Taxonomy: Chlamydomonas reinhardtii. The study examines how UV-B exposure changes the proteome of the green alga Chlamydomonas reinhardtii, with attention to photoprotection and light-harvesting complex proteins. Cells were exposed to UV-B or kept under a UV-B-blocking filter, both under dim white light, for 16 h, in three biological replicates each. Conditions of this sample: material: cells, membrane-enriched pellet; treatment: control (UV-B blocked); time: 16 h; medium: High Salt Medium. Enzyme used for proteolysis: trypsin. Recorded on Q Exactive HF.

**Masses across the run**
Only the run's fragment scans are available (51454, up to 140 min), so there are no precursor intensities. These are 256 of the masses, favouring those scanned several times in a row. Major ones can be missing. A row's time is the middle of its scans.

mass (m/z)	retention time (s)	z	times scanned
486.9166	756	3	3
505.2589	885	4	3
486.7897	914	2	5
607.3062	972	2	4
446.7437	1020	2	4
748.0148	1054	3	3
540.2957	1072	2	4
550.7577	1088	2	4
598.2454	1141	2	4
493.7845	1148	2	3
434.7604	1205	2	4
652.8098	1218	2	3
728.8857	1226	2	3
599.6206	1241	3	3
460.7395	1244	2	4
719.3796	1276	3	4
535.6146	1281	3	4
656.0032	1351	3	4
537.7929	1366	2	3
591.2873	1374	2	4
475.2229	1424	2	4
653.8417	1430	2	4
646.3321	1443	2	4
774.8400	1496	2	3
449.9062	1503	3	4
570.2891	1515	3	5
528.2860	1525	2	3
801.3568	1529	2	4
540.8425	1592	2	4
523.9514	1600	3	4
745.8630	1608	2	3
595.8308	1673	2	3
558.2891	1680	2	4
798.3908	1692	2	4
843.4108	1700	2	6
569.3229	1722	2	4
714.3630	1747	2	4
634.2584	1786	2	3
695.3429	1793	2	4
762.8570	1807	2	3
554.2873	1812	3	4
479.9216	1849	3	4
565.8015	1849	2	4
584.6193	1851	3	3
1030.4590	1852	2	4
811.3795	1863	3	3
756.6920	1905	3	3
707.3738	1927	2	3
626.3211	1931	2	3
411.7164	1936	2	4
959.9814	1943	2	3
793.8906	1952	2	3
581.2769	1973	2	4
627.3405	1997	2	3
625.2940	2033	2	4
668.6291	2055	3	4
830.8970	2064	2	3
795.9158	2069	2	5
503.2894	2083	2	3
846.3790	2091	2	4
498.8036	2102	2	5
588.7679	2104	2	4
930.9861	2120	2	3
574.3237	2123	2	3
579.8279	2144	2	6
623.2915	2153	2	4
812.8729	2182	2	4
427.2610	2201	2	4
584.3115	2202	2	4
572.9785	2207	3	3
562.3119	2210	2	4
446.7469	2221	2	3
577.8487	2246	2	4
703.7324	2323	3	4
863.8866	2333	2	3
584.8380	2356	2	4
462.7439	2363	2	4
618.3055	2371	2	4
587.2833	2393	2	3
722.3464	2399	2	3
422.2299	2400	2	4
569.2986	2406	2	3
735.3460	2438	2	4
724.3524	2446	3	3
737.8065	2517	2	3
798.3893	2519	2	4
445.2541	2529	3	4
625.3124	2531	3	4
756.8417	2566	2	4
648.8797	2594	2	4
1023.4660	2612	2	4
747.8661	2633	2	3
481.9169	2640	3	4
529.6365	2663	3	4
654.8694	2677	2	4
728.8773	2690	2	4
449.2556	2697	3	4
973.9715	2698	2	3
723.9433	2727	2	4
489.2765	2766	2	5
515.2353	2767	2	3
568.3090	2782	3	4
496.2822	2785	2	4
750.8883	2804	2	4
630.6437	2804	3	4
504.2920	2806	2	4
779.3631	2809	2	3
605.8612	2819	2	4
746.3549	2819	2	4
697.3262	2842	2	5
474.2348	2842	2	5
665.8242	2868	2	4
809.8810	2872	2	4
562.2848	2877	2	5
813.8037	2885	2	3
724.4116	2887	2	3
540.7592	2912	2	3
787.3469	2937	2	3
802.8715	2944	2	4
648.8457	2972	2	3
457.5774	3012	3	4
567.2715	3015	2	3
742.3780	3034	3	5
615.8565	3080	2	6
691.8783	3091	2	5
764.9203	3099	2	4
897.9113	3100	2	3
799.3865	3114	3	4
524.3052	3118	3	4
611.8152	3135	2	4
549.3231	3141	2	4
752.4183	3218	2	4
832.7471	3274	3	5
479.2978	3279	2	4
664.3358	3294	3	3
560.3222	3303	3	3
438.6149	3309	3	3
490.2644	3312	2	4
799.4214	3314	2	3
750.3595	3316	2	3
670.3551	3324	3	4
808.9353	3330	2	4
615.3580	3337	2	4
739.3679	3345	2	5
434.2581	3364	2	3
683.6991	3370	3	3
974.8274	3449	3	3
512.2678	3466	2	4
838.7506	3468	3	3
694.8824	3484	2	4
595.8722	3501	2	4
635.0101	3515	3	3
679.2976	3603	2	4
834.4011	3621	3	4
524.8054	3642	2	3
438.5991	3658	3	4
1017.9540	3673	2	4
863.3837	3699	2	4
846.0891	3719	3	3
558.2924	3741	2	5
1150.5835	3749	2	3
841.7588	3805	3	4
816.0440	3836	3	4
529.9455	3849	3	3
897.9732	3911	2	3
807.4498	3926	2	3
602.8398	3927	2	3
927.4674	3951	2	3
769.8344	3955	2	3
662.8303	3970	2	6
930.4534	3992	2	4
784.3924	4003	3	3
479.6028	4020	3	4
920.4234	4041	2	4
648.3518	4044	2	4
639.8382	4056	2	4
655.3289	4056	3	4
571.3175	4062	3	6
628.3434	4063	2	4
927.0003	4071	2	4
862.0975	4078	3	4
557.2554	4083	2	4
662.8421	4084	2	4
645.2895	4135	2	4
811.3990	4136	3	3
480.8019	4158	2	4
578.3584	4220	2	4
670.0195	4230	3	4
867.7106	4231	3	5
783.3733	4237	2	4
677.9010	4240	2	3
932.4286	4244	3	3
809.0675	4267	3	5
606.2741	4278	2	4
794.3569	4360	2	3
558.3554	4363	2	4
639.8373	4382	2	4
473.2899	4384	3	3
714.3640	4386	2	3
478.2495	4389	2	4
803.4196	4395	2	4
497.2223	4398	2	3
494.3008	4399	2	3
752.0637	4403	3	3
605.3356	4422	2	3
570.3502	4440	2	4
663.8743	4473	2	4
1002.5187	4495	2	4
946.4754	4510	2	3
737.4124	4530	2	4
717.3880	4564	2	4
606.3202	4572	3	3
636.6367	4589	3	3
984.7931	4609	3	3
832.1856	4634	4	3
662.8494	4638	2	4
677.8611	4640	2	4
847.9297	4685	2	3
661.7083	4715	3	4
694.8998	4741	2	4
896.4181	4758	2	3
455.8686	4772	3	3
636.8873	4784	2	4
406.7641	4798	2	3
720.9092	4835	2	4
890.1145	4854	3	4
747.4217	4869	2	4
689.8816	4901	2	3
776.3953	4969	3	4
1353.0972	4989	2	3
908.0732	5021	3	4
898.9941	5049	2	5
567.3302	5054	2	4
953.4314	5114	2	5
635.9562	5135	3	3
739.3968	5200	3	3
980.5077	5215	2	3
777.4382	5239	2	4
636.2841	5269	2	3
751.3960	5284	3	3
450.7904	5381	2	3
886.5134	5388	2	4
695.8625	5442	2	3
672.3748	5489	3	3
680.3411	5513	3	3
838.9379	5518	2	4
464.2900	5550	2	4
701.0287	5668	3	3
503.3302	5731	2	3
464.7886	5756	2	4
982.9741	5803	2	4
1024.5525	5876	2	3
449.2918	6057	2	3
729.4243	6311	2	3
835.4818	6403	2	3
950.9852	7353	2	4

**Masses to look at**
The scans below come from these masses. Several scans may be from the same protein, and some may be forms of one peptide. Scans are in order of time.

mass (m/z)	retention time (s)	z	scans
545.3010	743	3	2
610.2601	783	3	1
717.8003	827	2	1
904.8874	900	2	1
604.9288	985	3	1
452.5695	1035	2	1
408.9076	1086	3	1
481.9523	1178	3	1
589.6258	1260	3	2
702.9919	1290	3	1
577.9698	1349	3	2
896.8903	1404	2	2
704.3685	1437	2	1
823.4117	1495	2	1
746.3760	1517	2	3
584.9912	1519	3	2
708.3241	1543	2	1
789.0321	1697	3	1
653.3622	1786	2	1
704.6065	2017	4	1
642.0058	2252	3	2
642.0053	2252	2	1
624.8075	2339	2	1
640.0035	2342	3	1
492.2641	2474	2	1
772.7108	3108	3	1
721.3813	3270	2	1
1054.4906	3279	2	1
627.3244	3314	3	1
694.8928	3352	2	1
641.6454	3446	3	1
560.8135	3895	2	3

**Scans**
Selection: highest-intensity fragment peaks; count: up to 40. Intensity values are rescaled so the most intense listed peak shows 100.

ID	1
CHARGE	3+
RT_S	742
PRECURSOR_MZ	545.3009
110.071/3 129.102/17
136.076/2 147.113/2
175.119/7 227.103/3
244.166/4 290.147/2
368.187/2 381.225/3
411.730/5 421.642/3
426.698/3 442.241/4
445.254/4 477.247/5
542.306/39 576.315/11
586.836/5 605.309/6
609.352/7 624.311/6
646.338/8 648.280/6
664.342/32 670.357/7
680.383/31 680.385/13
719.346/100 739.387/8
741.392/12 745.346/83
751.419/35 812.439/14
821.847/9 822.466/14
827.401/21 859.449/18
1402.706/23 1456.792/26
What it could be:
* RPAAAAAAAAAAQPGAAAR 99%
What each peak is:
m/z 542.306: y6
m/z 751.419: b9
m/z 680.383: b8
m/z 812.439: y9
m/z 822.466: b10
m/z 741.392: y8
m/z 739.387: y18²⁺
m/z 609.352: b7
m/z 670.357: y7
m/z 175.119: y1
m/z 411.730: b10²⁺
m/z 445.254: y5
m/z 442.241: y10²⁺

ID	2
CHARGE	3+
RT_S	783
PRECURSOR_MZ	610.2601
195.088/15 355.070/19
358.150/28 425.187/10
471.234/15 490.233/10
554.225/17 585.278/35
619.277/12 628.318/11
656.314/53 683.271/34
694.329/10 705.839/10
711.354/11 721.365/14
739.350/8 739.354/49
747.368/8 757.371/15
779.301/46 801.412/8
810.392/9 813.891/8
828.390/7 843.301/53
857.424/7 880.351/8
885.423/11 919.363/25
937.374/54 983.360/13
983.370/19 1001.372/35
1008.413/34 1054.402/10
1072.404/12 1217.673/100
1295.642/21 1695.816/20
What it could be:
* GHYLNATAGTC(cam)EEM(ox)MK 50%
* GHYLNATAGTC(cam)EEMM(ox)K 45%
The site of the modification is ambiguous.
What each peak is (first sequence):
m/z 937.374: y8-CH4SO
m/z 656.314: b6
m/z 843.301: y6
m/z 739.354: b7-H2O
m/z 779.301: y6-CH4SO
m/z 1001.372: y8
m/z 585.278: b5
m/z 1008.413: y9-CH4SO
m/z 683.271: y5
m/z 358.150: b3
m/z 554.225: y4
m/z 757.371: b7
m/z 195.088: b2
m/z 471.234: b4
m/z 983.360: y8-H2O
m/z 619.277: y5-CH4SO
m/z 1072.404: y9
m/z 885.423: b9
m/z 628.318: a6
m/z 490.233: y4-CH4SO
m/z 1054.402: y9-H2O
m/z 425.187: y3
m/z 810.392: b8-H2O
m/z 880.351: y7-CH4SO
m/z 828.390: b8
m/z 857.424: a9

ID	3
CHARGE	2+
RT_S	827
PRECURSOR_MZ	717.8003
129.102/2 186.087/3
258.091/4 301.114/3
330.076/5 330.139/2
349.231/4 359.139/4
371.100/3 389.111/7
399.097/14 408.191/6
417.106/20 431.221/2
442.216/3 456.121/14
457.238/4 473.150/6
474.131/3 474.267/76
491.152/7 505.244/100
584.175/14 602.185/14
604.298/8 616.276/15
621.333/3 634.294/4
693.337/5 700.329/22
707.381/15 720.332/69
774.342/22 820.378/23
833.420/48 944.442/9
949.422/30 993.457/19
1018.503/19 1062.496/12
What it could be:
* C(pyrocam)EGSGQISQPC(cam)TK 70%
* something unlisted 30%
What each peak is:
m/z 505.244: y4
m/z 720.332: y6
m/z 833.420: y7
m/z 417.106: b4
m/z 1018.503: y9
m/z 616.276: y5-NH3
m/z 456.121: b5-H2O
m/z 399.097: b4-H2O
m/z 584.175: b6-H2O
m/z 602.185: b6
m/z 944.442: y8-NH3
m/z 389.111: a4
m/z 408.191: y3
m/z 330.076: b3
m/z 258.091: int(PC(cam))
m/z 457.238: int(QISQ)
m/z 359.139: int(PC(cam)T)
m/z 474.131: b5
m/z 186.087: int(GQ)
m/z 129.102: y1-H2O
m/z 330.139: int(GSGQ)

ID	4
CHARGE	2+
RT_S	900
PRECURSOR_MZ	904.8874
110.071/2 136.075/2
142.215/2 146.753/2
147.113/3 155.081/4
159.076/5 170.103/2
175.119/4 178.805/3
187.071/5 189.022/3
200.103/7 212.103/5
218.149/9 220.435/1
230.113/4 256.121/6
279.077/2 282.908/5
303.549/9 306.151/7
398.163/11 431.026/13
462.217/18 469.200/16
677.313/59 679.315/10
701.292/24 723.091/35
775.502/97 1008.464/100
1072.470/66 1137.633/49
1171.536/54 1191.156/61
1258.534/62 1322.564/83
What it could be:
* AGATGESYTFM(ox)SQEDAK 90%
What each peak is:
m/z 1008.464: y9-CH4SO
m/z 1322.564: y11
m/z 1072.470: y9
m/z 677.313: y6
m/z 1171.536: y10-CH4SO
m/z 462.217: y4
m/z 469.200: b6-H2O
m/z 218.149: y2
m/z 200.103: b3
m/z 212.103: int(GAT-H2O)
m/z 230.113: int(GAT)
m/z 147.113: y1
m/z 136.075: Imm-Y

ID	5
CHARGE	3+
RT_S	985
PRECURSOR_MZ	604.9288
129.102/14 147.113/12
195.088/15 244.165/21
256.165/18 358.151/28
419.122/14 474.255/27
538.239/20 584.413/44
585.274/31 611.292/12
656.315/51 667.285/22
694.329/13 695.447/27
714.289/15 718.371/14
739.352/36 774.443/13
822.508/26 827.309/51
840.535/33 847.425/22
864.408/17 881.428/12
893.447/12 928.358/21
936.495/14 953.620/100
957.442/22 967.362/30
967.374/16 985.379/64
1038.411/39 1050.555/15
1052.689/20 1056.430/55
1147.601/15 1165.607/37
What it could be:
* GHYLNATAGTC(cam)EEMMK 99%
What each peak is:
m/z 985.379: y8
m/z 827.309: y6
m/z 656.315: b6
m/z 1038.411: y9-H2O
m/z 739.352: b7-H2O
m/z 585.274: b5
m/z 358.151: b3
m/z 667.285: y5
m/z 928.358: y7
m/z 538.239: y4
m/z 967.374: y8-H2O
m/z 195.088: b2
m/z 419.122: int(C(cam)EE)
m/z 129.102: y1-H2O
m/z 147.113: y1

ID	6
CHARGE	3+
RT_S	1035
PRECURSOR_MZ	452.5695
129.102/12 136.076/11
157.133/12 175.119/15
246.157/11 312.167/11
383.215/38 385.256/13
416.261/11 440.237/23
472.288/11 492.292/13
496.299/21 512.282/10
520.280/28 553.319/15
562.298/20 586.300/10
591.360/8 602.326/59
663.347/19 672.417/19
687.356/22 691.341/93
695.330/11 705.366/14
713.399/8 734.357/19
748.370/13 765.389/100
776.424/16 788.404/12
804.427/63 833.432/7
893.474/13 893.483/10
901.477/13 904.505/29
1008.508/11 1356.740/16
What it could be:
* AIYDKYGEAGLR 99%
What each peak is:
m/z 765.389: y7
m/z 602.326: y6
m/z 520.280: int(IYDK)
m/z 175.119: y1
m/z 157.133: a2
m/z 136.076: Imm-Y
m/z 416.261: y4
m/z 1008.508: y9
m/z 893.483: y8

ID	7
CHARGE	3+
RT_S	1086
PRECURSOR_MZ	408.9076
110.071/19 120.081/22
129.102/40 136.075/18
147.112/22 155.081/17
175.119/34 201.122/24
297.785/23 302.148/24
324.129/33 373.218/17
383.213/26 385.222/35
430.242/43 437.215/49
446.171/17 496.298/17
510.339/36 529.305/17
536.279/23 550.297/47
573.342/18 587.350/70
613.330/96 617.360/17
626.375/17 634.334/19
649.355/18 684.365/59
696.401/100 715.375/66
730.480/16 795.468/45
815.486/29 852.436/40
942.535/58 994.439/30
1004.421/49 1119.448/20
What it could be:
* KGPFVADHLLK 99%
What each peak is:
m/z 696.401: y6
m/z 715.375: b7
m/z 942.535: y8
m/z 437.215: int(ADHL)
m/z 795.468: y7
m/z 430.242: b4
m/z 852.436: b8
m/z 129.102: y1-H2O
m/z 510.339: y4
m/z 324.129: int(ADH)
m/z 302.148: int(GPF)
m/z 147.112: y1
m/z 120.081: Imm-F
m/z 110.071: Imm-H
m/z 529.305: b5

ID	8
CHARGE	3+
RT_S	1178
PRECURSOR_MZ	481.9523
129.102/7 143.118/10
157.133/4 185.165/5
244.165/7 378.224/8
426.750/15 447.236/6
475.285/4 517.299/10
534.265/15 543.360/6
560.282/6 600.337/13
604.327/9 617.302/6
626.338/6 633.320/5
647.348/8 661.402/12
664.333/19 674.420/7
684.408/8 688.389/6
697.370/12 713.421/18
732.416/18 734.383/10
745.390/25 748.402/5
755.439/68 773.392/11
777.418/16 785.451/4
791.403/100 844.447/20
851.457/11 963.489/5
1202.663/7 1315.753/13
What it could be:
* KLVEELKELQSK 90%
What each peak is:
m/z 732.416: y6
m/z 1315.753: y11
m/z 604.327: y5
m/z 1202.663: y10
m/z 129.102: y1-H2O
m/z 475.285: y4
Probable co-eluting peptide: AVGSLSGGWK/2 at m/z 481.26, with y4 447.236, y5 534.265, y6 647.348, y7 734.383, y8 791.403

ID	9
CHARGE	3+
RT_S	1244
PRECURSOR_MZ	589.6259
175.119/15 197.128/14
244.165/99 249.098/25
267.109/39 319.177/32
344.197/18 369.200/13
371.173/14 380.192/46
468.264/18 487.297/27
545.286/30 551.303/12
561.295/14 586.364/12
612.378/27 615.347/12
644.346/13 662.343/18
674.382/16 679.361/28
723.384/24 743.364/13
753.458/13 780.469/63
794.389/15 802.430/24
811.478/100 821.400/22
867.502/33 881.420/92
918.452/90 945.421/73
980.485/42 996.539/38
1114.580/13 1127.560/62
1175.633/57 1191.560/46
What it could be:
* EHIPVFVSDQM(ox)VGHR 99%
What each peak is:
m/z 881.420: y8-CH4SO
m/z 945.421: y8
m/z 1127.560: y10-CH4SO
m/z 380.192: b3
m/z 1191.560: y10
m/z 980.485: y9-CH4SO
m/z 267.109: b2
m/z 679.361: y6-CH4SO
m/z 249.098: b2-H2O
m/z 723.384: b6
m/z 344.197: int(PVF)
m/z 468.264: y4
m/z 794.389: y7-CH4SO
m/z 175.119: y1
m/z 743.364: y6
m/z 369.200: y3
m/z 551.303: y5-CH4SO

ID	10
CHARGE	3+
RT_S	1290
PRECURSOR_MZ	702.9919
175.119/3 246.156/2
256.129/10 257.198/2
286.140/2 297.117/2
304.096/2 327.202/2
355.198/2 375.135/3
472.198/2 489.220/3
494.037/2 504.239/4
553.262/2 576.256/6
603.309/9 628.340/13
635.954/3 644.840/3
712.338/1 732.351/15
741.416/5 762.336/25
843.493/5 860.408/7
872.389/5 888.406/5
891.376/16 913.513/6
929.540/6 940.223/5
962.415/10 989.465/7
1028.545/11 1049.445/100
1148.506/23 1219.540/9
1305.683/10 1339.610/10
What it could be:
* EGQGGGFKELDEQEVEEAR 90%
What each peak is:
m/z 732.351: y6
m/z 603.309: y5
m/z 860.408: y7
m/z 872.389: b9-H2O
m/z 888.406: y16-NH3²⁺
m/z 504.239: y4
m/z 175.119: y1
m/z 246.156: y2
m/z 297.117: b3-H2O

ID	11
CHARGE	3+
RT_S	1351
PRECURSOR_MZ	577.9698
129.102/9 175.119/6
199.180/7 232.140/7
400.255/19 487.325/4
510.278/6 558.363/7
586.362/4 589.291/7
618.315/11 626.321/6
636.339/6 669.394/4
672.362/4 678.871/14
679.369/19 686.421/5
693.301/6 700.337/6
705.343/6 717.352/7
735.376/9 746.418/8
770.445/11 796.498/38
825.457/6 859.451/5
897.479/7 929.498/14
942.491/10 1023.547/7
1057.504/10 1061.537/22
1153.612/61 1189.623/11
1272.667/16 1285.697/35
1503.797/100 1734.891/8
What it could be:
* AAETAVKDEMQAAAVVK 90%
What each peak is:
m/z 1061.537: y10
m/z 1189.623: y11
m/z 129.102: y1-H2O
m/z 558.363: y6
m/z 636.339: y12-NH3²⁺
m/z 686.421: y7
m/z 669.394: y7-NH3
m/z 487.325: y5

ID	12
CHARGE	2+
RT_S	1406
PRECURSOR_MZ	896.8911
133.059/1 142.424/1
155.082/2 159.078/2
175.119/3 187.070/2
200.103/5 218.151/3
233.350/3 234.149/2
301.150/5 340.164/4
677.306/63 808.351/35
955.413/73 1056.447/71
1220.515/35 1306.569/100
Compared with scan 4, this peptide measures about 15.99 Da lighter. Recurring here: scan 4's b3, y2 and y6. Shifted by that mass: scan 4's y11 to 1306.569.
What it could be:
* AGATGESYTFMSQEDAK 99%
What each peak is:
m/z 1306.569: y11
m/z 955.413: y8
m/z 1056.447: y9
m/z 677.306: y6
m/z 808.351: y7
m/z 200.103: b3
m/z 301.150: b4
m/z 340.164: b5-H2O
m/z 218.151: y2
m/z 159.078: int(TG)
m/z 187.070: int(GE)

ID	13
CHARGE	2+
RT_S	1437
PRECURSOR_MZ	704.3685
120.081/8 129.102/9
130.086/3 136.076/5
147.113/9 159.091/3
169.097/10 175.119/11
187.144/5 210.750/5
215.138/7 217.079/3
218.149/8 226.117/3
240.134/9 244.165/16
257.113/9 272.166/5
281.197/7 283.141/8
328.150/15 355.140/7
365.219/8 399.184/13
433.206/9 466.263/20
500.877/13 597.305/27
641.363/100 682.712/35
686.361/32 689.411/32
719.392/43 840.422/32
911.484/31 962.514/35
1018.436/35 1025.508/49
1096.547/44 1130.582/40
What it could be:
* ITPANAM(ox)NITFAK 99%
What each peak is:
m/z 1025.508: y9
m/z 1096.547: y10
m/z 840.422: y7
m/z 597.305: y11²⁺
m/z 466.263: y4
m/z 129.102: y1-H2O
m/z 147.113: y1
m/z 283.141: int(PAN)
m/z 218.149: y2
m/z 120.081: Imm-F
m/z 365.219: y3
m/z 215.138: b2
m/z 187.144: a2
m/z 130.086: y1-NH3

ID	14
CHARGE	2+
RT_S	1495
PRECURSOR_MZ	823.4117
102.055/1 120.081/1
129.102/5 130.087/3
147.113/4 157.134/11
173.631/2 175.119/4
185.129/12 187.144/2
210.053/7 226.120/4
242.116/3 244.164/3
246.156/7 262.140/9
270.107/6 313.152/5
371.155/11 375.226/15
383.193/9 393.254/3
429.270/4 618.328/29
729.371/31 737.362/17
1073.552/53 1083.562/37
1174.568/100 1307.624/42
What it could be:
* AIESATAQQQGWLDK 99%
What each peak is:
m/z 1174.568: y10
m/z 1073.552: y9
m/z 729.371: y6-NH3
m/z 618.328: y5
m/z 375.226: y3
m/z 185.129: b2
m/z 157.134: a2
m/z 383.193: b4-H2O
m/z 262.140: y2
m/z 129.102: y1-H2O
m/z 147.113: y1
m/z 130.087: y1-NH3
m/z 102.055: Imm-E

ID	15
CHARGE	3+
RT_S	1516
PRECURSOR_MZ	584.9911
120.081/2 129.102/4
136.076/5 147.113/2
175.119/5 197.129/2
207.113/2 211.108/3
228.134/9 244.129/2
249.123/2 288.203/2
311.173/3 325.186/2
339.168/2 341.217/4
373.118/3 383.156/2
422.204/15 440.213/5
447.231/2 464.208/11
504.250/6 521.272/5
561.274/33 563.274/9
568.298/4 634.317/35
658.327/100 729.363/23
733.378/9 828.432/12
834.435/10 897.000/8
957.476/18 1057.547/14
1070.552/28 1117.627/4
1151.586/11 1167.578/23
What it could be:
* VQIVDKLEVAPGGGAGSR 99%
What each peak is:
m/z 658.327: y8
m/z 561.274: y7
m/z 1070.552: y12
m/z 729.363: y9
m/z 957.476: y11
m/z 828.432: y10
m/z 228.134: b2
m/z 504.250: y6
m/z 175.119: y1
m/z 341.217: b3
m/z 211.108: b2-NH3
m/z 447.231: y5
m/z 244.129: int(DK)
m/z 325.186: int(VAPG)

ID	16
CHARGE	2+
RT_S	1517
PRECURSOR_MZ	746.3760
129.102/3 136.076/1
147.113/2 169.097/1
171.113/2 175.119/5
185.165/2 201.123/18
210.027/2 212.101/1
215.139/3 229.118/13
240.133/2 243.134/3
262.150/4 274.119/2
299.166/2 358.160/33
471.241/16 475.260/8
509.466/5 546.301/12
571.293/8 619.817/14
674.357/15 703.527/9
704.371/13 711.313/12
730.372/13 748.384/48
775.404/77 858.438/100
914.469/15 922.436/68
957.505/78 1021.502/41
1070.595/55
What it could be:
* DIELVM(ox)TQANVSR 99%
What each peak is:
m/z 858.438: y8-CH4SO
m/z 957.505: y9-CH4SO
m/z 775.404: y7
m/z 922.436: y8
m/z 1070.595: y10-CH4SO
m/z 1021.502: y9
m/z 358.160: b3
m/z 201.123: a2
m/z 471.241: b4
m/z 674.357: y6
m/z 229.118: b2
m/z 546.301: y5
m/z 475.260: y4
m/z 175.119: y1
m/z 262.150: y2
m/z 243.134: int(IE)
m/z 215.139: int(IE-CO)

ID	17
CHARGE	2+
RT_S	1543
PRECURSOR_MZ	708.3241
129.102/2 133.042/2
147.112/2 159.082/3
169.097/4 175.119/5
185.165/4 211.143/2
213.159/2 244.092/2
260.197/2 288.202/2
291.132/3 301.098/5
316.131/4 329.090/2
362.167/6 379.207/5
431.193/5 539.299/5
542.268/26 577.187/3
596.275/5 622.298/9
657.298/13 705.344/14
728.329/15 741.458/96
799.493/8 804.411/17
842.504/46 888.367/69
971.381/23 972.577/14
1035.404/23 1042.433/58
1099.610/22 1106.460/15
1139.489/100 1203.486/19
What it could be:
* IVPAM(ox)C(cam)ADYGFR 99%
What each peak is:
m/z 1139.489: y10-CH4SO
m/z 888.367: y7
m/z 1042.433: y9-CH4SO
m/z 542.268: y4
m/z 1035.404: y8
m/z 1203.486: y10
m/z 728.329: y6
m/z 657.298: y5
m/z 175.119: y1
m/z 379.207: y3
m/z 185.165: a2
m/z 316.131: int(PAM(ox))
m/z 213.159: b2
m/z 133.042: Imm-C(cam)

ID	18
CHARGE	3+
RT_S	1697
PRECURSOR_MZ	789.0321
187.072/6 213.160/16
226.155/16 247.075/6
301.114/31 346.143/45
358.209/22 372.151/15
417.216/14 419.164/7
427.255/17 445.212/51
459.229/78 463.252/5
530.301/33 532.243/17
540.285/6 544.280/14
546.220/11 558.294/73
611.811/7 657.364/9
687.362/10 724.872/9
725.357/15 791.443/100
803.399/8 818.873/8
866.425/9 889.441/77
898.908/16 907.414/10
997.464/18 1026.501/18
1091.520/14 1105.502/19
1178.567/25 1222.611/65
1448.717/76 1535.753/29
What it could be:
* DANAPTMESPEPVHPSFEAPKN 90%
What each peak is:
m/z 889.441: y8
m/z 1448.717: y13
m/z 1222.611: y11
m/z 301.114: b3
m/z 1535.753: y14
m/z 358.209: y3
m/z 997.464: y18²⁺
m/z 1026.501: y9
m/z 532.243: int(PSFEA)
m/z 226.155: int(PK)
m/z 372.151: b4
m/z 546.220: int(PTMES)
m/z 611.811: y11²⁺
m/z 187.072: b2

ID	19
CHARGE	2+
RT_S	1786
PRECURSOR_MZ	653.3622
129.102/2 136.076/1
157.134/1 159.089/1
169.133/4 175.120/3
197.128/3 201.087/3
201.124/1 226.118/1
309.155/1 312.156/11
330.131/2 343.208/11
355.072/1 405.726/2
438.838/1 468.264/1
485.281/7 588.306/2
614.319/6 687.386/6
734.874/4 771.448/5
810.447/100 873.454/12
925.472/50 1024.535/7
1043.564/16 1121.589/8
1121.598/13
What it could be:
* ALPVDPVEGGPVR 99%
What each peak is:
m/z 810.447: y8
m/z 925.472: y9
m/z 1121.598: y11
m/z 312.156: int(PVD)
m/z 1024.535: y10
m/z 485.281: y5
m/z 614.319: y6
m/z 169.133: int(PV-CO)
m/z 175.120: y1
m/z 197.128: int(PV)
m/z 405.726: y8²⁺
m/z 468.264: y5-NH3
m/z 157.134: a2
Probable co-eluting peptide: AEEAAQGSGLGLWTKDPAR/3 at m/z 653.00, with b2 201.087, b3 330.131, y3 343.208, y7 873.454, y9 1043.564

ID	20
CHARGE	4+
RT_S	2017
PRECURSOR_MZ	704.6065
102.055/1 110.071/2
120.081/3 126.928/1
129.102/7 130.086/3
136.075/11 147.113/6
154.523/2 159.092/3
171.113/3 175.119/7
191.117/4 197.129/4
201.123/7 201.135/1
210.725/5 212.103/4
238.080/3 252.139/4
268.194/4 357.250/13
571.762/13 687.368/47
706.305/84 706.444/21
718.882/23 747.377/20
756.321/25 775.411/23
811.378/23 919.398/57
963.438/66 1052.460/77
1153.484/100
What it could be:
* RPQSGDDYYAILGVEHNATPDQIKK 90%
What each peak is:
m/z 1153.484: b10
m/z 919.398: b8
m/z 687.368: y18³⁺
m/z 756.321: b7
m/z 775.411: y14²⁺
m/z 718.882: y13²⁺
m/z 136.075: Imm-Y
m/z 129.102: y1-H2O
m/z 147.113: y1
m/z 171.113: int(LG)
m/z 130.086: y1-NH3
m/z 110.071: Imm-H
m/z 102.055: Imm-E

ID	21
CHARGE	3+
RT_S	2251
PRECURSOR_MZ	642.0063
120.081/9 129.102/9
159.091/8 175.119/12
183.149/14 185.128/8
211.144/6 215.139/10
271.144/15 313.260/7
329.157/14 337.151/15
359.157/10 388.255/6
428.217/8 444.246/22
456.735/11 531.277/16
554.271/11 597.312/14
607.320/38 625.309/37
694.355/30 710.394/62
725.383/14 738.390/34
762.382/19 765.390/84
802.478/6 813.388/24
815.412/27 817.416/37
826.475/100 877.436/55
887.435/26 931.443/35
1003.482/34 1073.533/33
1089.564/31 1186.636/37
What it could be:
* RGDPAGALPGPGLASPSFTR 90%
What each peak is:
m/z 765.390: y7
m/z 710.394: a8
m/z 607.320: y5
m/z 1186.636: y12
m/z 625.309: b7
m/z 738.390: b8
m/z 1089.564: y11
m/z 694.355: y6
m/z 329.157: b3
m/z 597.312: a7
m/z 175.119: y1
m/z 554.271: b6
m/z 120.081: Imm-F

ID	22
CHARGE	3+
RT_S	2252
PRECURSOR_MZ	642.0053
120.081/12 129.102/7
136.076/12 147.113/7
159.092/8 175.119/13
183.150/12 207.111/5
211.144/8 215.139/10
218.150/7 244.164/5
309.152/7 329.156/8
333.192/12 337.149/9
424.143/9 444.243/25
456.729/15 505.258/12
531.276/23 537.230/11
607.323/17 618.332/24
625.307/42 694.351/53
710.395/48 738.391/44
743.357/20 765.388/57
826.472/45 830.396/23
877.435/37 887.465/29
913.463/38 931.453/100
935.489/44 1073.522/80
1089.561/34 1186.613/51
Same precursor as scan 21 and at about the same time. Recurring here: scan 21's b7, b8, y1, y5, y6, y7, y11 and y12.
What it could be:
* RGDPAGALPGPGLASPSFTR 90%
What each peak is:
m/z 765.388: y7
m/z 694.351: y6
m/z 1186.613: y12
m/z 710.395: a8
m/z 738.391: b8
m/z 935.489: y9
m/z 625.307: b7
m/z 1089.561: y11
m/z 607.323: y5
m/z 175.119: y1
m/z 120.081: Imm-F
m/z 329.156: b3

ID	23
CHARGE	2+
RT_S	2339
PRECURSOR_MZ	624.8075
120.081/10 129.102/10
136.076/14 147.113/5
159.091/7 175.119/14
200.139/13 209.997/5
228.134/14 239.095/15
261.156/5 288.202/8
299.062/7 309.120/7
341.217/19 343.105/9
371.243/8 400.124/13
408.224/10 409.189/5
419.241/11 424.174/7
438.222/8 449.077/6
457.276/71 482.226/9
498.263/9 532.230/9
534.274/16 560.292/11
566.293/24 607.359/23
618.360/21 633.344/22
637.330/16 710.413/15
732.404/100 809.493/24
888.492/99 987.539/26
What it could be:
* EAC(cam)GVVVDMIR 99%
What each peak is:
m/z 732.404: y6
m/z 888.492: y8
m/z 633.344: y5
m/z 534.274: y4
m/z 175.119: y1
m/z 400.124: b4-H2O
m/z 419.241: y3
m/z 560.292: y10²⁺
m/z 343.105: b3-H2O
m/z 288.202: y2

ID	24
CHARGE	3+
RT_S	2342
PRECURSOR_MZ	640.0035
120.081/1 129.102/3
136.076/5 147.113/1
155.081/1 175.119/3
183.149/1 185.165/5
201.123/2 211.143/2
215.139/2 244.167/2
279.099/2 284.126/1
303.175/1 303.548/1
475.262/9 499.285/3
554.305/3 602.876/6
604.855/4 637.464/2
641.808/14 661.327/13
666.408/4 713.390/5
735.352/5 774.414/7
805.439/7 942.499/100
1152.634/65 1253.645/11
What it could be:
* LVYDSSTPLPALADGKDR 90%
What each peak is:
m/z 942.499: y9
m/z 1152.634: y11
m/z 661.327: y6
m/z 475.262: y4
m/z 774.414: y7
m/z 185.165: a2
m/z 136.076: Imm-Y
m/z 175.119: y1
m/z 279.099: int(YD)
m/z 211.143: int(PL)
m/z 183.149: int(PL-CO)

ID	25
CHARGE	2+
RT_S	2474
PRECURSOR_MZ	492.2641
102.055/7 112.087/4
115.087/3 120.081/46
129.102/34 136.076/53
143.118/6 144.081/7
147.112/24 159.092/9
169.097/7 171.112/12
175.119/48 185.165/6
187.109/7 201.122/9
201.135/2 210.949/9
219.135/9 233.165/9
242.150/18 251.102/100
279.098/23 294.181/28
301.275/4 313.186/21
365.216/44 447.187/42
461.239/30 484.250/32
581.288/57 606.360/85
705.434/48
What it could be:
* DYVLQAFK 99%
What each peak is:
m/z 251.102: a2
m/z 606.360: y5
m/z 136.076: Imm-Y
m/z 705.434: y6
m/z 120.081: Imm-F
m/z 365.216: y3
m/z 129.102: y1-H2O
m/z 294.181: y2
m/z 147.112: y1
m/z 279.098: b2
m/z 313.186: int(LQA)
m/z 242.150: int(LQ)

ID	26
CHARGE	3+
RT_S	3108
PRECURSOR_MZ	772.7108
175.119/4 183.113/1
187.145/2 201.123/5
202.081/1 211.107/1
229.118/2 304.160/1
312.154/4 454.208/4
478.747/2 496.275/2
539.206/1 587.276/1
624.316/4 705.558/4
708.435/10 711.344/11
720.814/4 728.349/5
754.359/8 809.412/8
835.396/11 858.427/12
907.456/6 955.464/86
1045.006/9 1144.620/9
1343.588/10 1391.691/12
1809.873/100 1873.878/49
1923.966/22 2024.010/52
What it could be:
* EVTLGFVDLM(ox)RDDYVEKDR 90%
What each peak is:
m/z 1809.873: y15-CH4SO
m/z 2024.010: y17-CH4SO
m/z 1873.878: y15
m/z 1391.691: y11-CH4SO
m/z 835.396: y13²⁺
m/z 809.412: y6
m/z 754.359: b13²⁺
m/z 201.123: a2
m/z 728.349: y11²⁺
m/z 312.154: b3-H2O
m/z 454.208: y7-NH3²⁺
m/z 175.119: y1
m/z 229.118: b2
m/z 211.107: b2-H2O

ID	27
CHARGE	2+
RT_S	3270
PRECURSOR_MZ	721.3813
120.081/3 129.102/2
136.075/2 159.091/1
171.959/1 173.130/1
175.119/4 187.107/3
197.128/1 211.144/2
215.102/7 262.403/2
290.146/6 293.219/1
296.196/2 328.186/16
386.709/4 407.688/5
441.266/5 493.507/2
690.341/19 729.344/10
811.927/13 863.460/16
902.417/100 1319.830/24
What it could be:
* DVLLVPDATLDDR 99%
What each peak is:
m/z 902.417: y8
m/z 690.341: y6
m/z 328.186: b3
m/z 215.102: b2
m/z 290.146: y2
m/z 441.266: b4
m/z 175.119: y1
m/z 187.107: a2
m/z 197.128: int(VP)

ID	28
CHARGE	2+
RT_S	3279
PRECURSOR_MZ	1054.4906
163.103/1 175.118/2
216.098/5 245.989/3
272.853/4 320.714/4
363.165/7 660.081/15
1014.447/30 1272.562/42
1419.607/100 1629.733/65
What it could be:
* SQFVQVFGNSPDETAYYR 90%
What each peak is:
m/z 1419.607: y12
m/z 1629.733: y14-NH3
m/z 1272.562: y11
m/z 1014.447: y8
m/z 363.165: b3
m/z 216.098: b2
m/z 175.118: y1

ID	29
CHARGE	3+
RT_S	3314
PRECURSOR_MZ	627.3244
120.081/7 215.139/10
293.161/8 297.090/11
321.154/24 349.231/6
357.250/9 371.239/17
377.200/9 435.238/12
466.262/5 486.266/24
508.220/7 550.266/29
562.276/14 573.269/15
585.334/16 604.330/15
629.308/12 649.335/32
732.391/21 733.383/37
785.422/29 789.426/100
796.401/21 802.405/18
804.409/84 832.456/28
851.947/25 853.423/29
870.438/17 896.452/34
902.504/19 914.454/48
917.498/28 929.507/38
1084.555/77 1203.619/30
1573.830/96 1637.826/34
What it could be:
* LEGEREVTLGFVDLM(ox)R 90%
What each peak is:
m/z 789.426: y7-CH4SO
m/z 1573.830: y14-CH4SO
m/z 1084.555: b10
m/z 914.454: b8
m/z 896.452: b8-H2O
m/z 1637.826: y14
m/z 649.335: y5
m/z 550.266: y4
m/z 853.423: y7
m/z 486.266: y4-CH4SO
m/z 796.401: y6
m/z 902.504: y8-CH4SO
m/z 371.239: y3-CH4SO
m/z 585.334: y5-CH4SO
m/z 435.238: y3
m/z 215.139: a2
m/z 120.081: Imm-F

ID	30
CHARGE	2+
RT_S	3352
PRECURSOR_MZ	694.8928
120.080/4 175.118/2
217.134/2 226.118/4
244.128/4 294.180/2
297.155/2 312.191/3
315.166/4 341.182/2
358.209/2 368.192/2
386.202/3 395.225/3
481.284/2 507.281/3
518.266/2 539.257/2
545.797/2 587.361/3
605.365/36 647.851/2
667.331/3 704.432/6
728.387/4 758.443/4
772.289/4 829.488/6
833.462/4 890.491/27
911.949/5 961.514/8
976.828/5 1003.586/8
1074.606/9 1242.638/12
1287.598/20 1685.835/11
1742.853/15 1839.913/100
What it could be:
* ATAAALGEVPLTFK 99%
What each peak is:
m/z 605.365: y5
m/z 890.491: y8
m/z 1074.606: y10
m/z 1003.586: y9
m/z 704.432: y6
m/z 833.462: y7
m/z 315.166: b4
m/z 226.118: b3-H2O
m/z 120.080: Imm-F
m/z 244.128: b3
m/z 587.361: y5-H2O
m/z 386.202: b5
m/z 312.191: int(PLT)
m/z 395.225: y3
m/z 667.331: b8-H2O
m/z 294.180: y2
m/z 368.192: b5-H2O
m/z 297.155: b4-H2O
m/z 481.284: b6-H2O
m/z 358.209: a5
Probable co-eluting peptide: FPPGTEGRPFAYFVQTGGR/3 at m/z 695.35, with y1 175.118, y5 518.266, y15 1685.835, y16 1742.853, y17 1839.913

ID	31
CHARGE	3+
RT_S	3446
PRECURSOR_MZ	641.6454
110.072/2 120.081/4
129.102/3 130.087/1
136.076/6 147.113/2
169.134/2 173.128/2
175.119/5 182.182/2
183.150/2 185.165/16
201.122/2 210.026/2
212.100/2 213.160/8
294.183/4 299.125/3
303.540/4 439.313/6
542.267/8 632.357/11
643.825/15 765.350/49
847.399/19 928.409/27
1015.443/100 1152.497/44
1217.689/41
What it could be:
* LVEAGSLTHSYPFC(cam)WR 90%
What each peak is:
m/z 1015.443: y7
m/z 765.350: y5
m/z 1152.497: y8
m/z 928.409: y6
m/z 185.165: a2
m/z 213.160: b2
m/z 136.076: Imm-Y
m/z 175.119: y1
m/z 120.081: Imm-F
m/z 201.122: int(SL)
m/z 173.128: int(SL-CO)
m/z 110.072: Imm-H

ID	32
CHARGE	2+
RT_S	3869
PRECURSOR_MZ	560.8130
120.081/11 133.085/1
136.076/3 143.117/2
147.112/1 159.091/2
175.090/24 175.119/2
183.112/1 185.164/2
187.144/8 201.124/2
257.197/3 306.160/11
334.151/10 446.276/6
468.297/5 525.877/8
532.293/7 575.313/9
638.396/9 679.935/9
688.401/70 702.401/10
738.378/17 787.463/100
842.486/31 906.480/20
What it could be:
* FWVLETVAR 99%
What each peak is:
m/z 787.463: y7
m/z 688.401: y6
m/z 306.160: a2
m/z 120.081: Imm-F
m/z 334.151: b2
m/z 575.313: y5
m/z 446.276: y4
m/z 159.091: Imm-W
m/z 175.119: y1
m/z 201.124: int(TV)
m/z 183.112: int(TV-H2O)

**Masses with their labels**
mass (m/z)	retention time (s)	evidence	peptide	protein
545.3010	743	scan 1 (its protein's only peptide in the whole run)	RPAAAAAAAAAAQPGAAAR	Elongator complex protein 1 (A0A2K3DHB5) (rests on one peptide)
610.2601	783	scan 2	GHYLNATAGTC(cam)EEM(ox)MK (site uncertain)	rbcL
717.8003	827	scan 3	C(pyrocam)EGSGQISQPC(cam)TK (uncertain)	CDJ1, if the peptide is right
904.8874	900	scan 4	AGATGESYTFM(ox)SQEDAK	RNA helicase (A0A2K3E652)
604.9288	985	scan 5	GHYLNATAGTC(cam)EEMMK	rbcL
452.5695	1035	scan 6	AIYDKYGEAGLR	CDJ1
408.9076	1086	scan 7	KGPFVADHLLK	rps19
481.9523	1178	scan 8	KLVEELKELQSK	CDJ1
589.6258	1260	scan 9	EHIPVFVSDQM(ox)VGHR	rps19
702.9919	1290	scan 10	EGQGGGFKELDEQEVEEAR	RNA binding protein (A0A2K3DJP0)
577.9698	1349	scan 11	AAETAVKDEMQAAAVVK	RCK N-terminal domain-containing protein (A0A2K3DU70)
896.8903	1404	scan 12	AGATGESYTFMSQEDAK	RNA helicase (A0A2K3E652)
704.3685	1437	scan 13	ITPANAM(ox)NITFAK	RRM domain-containing protein (A0A2K3CZB9)
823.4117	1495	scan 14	AIESATAQQQGWLDK	RCK N-terminal domain-containing protein (A0A2K3DU70)
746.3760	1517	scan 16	DIELVM(ox)TQANVSR	NAC-A/B domain-containing protein (A0A2K3CWF7)
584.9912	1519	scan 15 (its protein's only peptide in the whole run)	VQIVDKLEVAPGGGAGSR	SET domain-containing protein (A0A2K3D0F0) (rests on one peptide)
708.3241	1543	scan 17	IVPAM(ox)C(cam)ADYGFR	Ubiquinol oxidase (A8IEF7)
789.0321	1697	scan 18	DANAPTMESPEPVHPSFEAPKN	Pmp1
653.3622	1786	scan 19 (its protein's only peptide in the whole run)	ALPVDPVEGGPVR	Selenoprotein O (A0A2K3E2T3) (rests on one peptide)
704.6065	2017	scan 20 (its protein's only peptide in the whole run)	RPQSGDDYYAILGVEHNATPDQIKK	J domain-containing protein (A0A2K3DMQ4) (rests on one peptide)
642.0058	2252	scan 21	RGDPAGALPGPGLASPSFTR	CRAL-TRIO domain-containing protein (A0A2K3D4I8)
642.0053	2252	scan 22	RGDPAGALPGPGLASPSFTR	CRAL-TRIO domain-containing protein (A0A2K3D4I8)
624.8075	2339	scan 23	EAC(cam)GVVVDMIR	RuvB-like helicase (A8J4W8)
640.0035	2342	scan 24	LVYDSSTPLPALADGKDR	Pherophorin domain-containing protein (A0A2K3CXE4)
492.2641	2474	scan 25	DYVLQAFK	RNA helicase (A0A2K3E652)
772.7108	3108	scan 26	EVTLGFVDLM(ox)RDDYVEKDR	rbcL
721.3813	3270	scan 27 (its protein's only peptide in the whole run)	DVLLVPDATLDDR	Protein kinase domain-containing protein (A0A2K3E3D1) (rests on one peptide)
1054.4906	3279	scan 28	SQFVQVFGNSPDETAYYR	Protein transport protein SEC23 (A8JH39)
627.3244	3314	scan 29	LEGEREVTLGFVDLM(ox)R	rbcL
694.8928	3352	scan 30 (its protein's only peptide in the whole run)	ATAAALGEVPLTFK	tRNA-dihydrouridine(47) synthase [NAD(P)(+)] (A0A2K3DUZ8) (rests on one peptide)
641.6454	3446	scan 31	LVEAGSLTHSYPFC(cam)WR	isoleucine--tRNA ligase (A8J9F3)
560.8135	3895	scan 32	FWVLETVAR	Ubiquinol oxidase (A8IEF7)

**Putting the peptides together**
- Scans 2, 5, 26 and 29: 3 peptides of Ribulose bisphosphate carboxylase large chain (rbcL, P00877). These scans cover residues 237-252 and 335-358 of its 475 residues.
- Scans 4, 12 and 25: 2 peptides of RNA helicase (CHLRE_01g021600v5, A0A2K3E652). These scans cover residues 412-419 and 466-482 of its 623 residues.
- Scans 6 and 8: 2 peptides of Chloroplast DnaJ-like protein 1 (CDJ1, Q66YD3). These scans cover residues 106-117 and 399-410 of its 418 residues. Scan 3 may belong here too.
- Scans 7 and 9: 2 peptides of Small ribosomal subunit protein uS19c (rps19, P59776). These scans cover residues 7-17 and 56-70 of its 92 residues.
- Scans 11 and 14: 2 peptides of RCK N-terminal domain-containing protein (CHLRE_04g220200v5, A0A2K3DU70). These scans cover residues 158-172 and 258-274 of its 1069 residues.
- Scans 17 and 32: 2 peptides of Ubiquinol oxidase (CHLRE_03g172500v5, A8IEF7). These scans cover residues 49-60 and 217-225 of its 416 residues.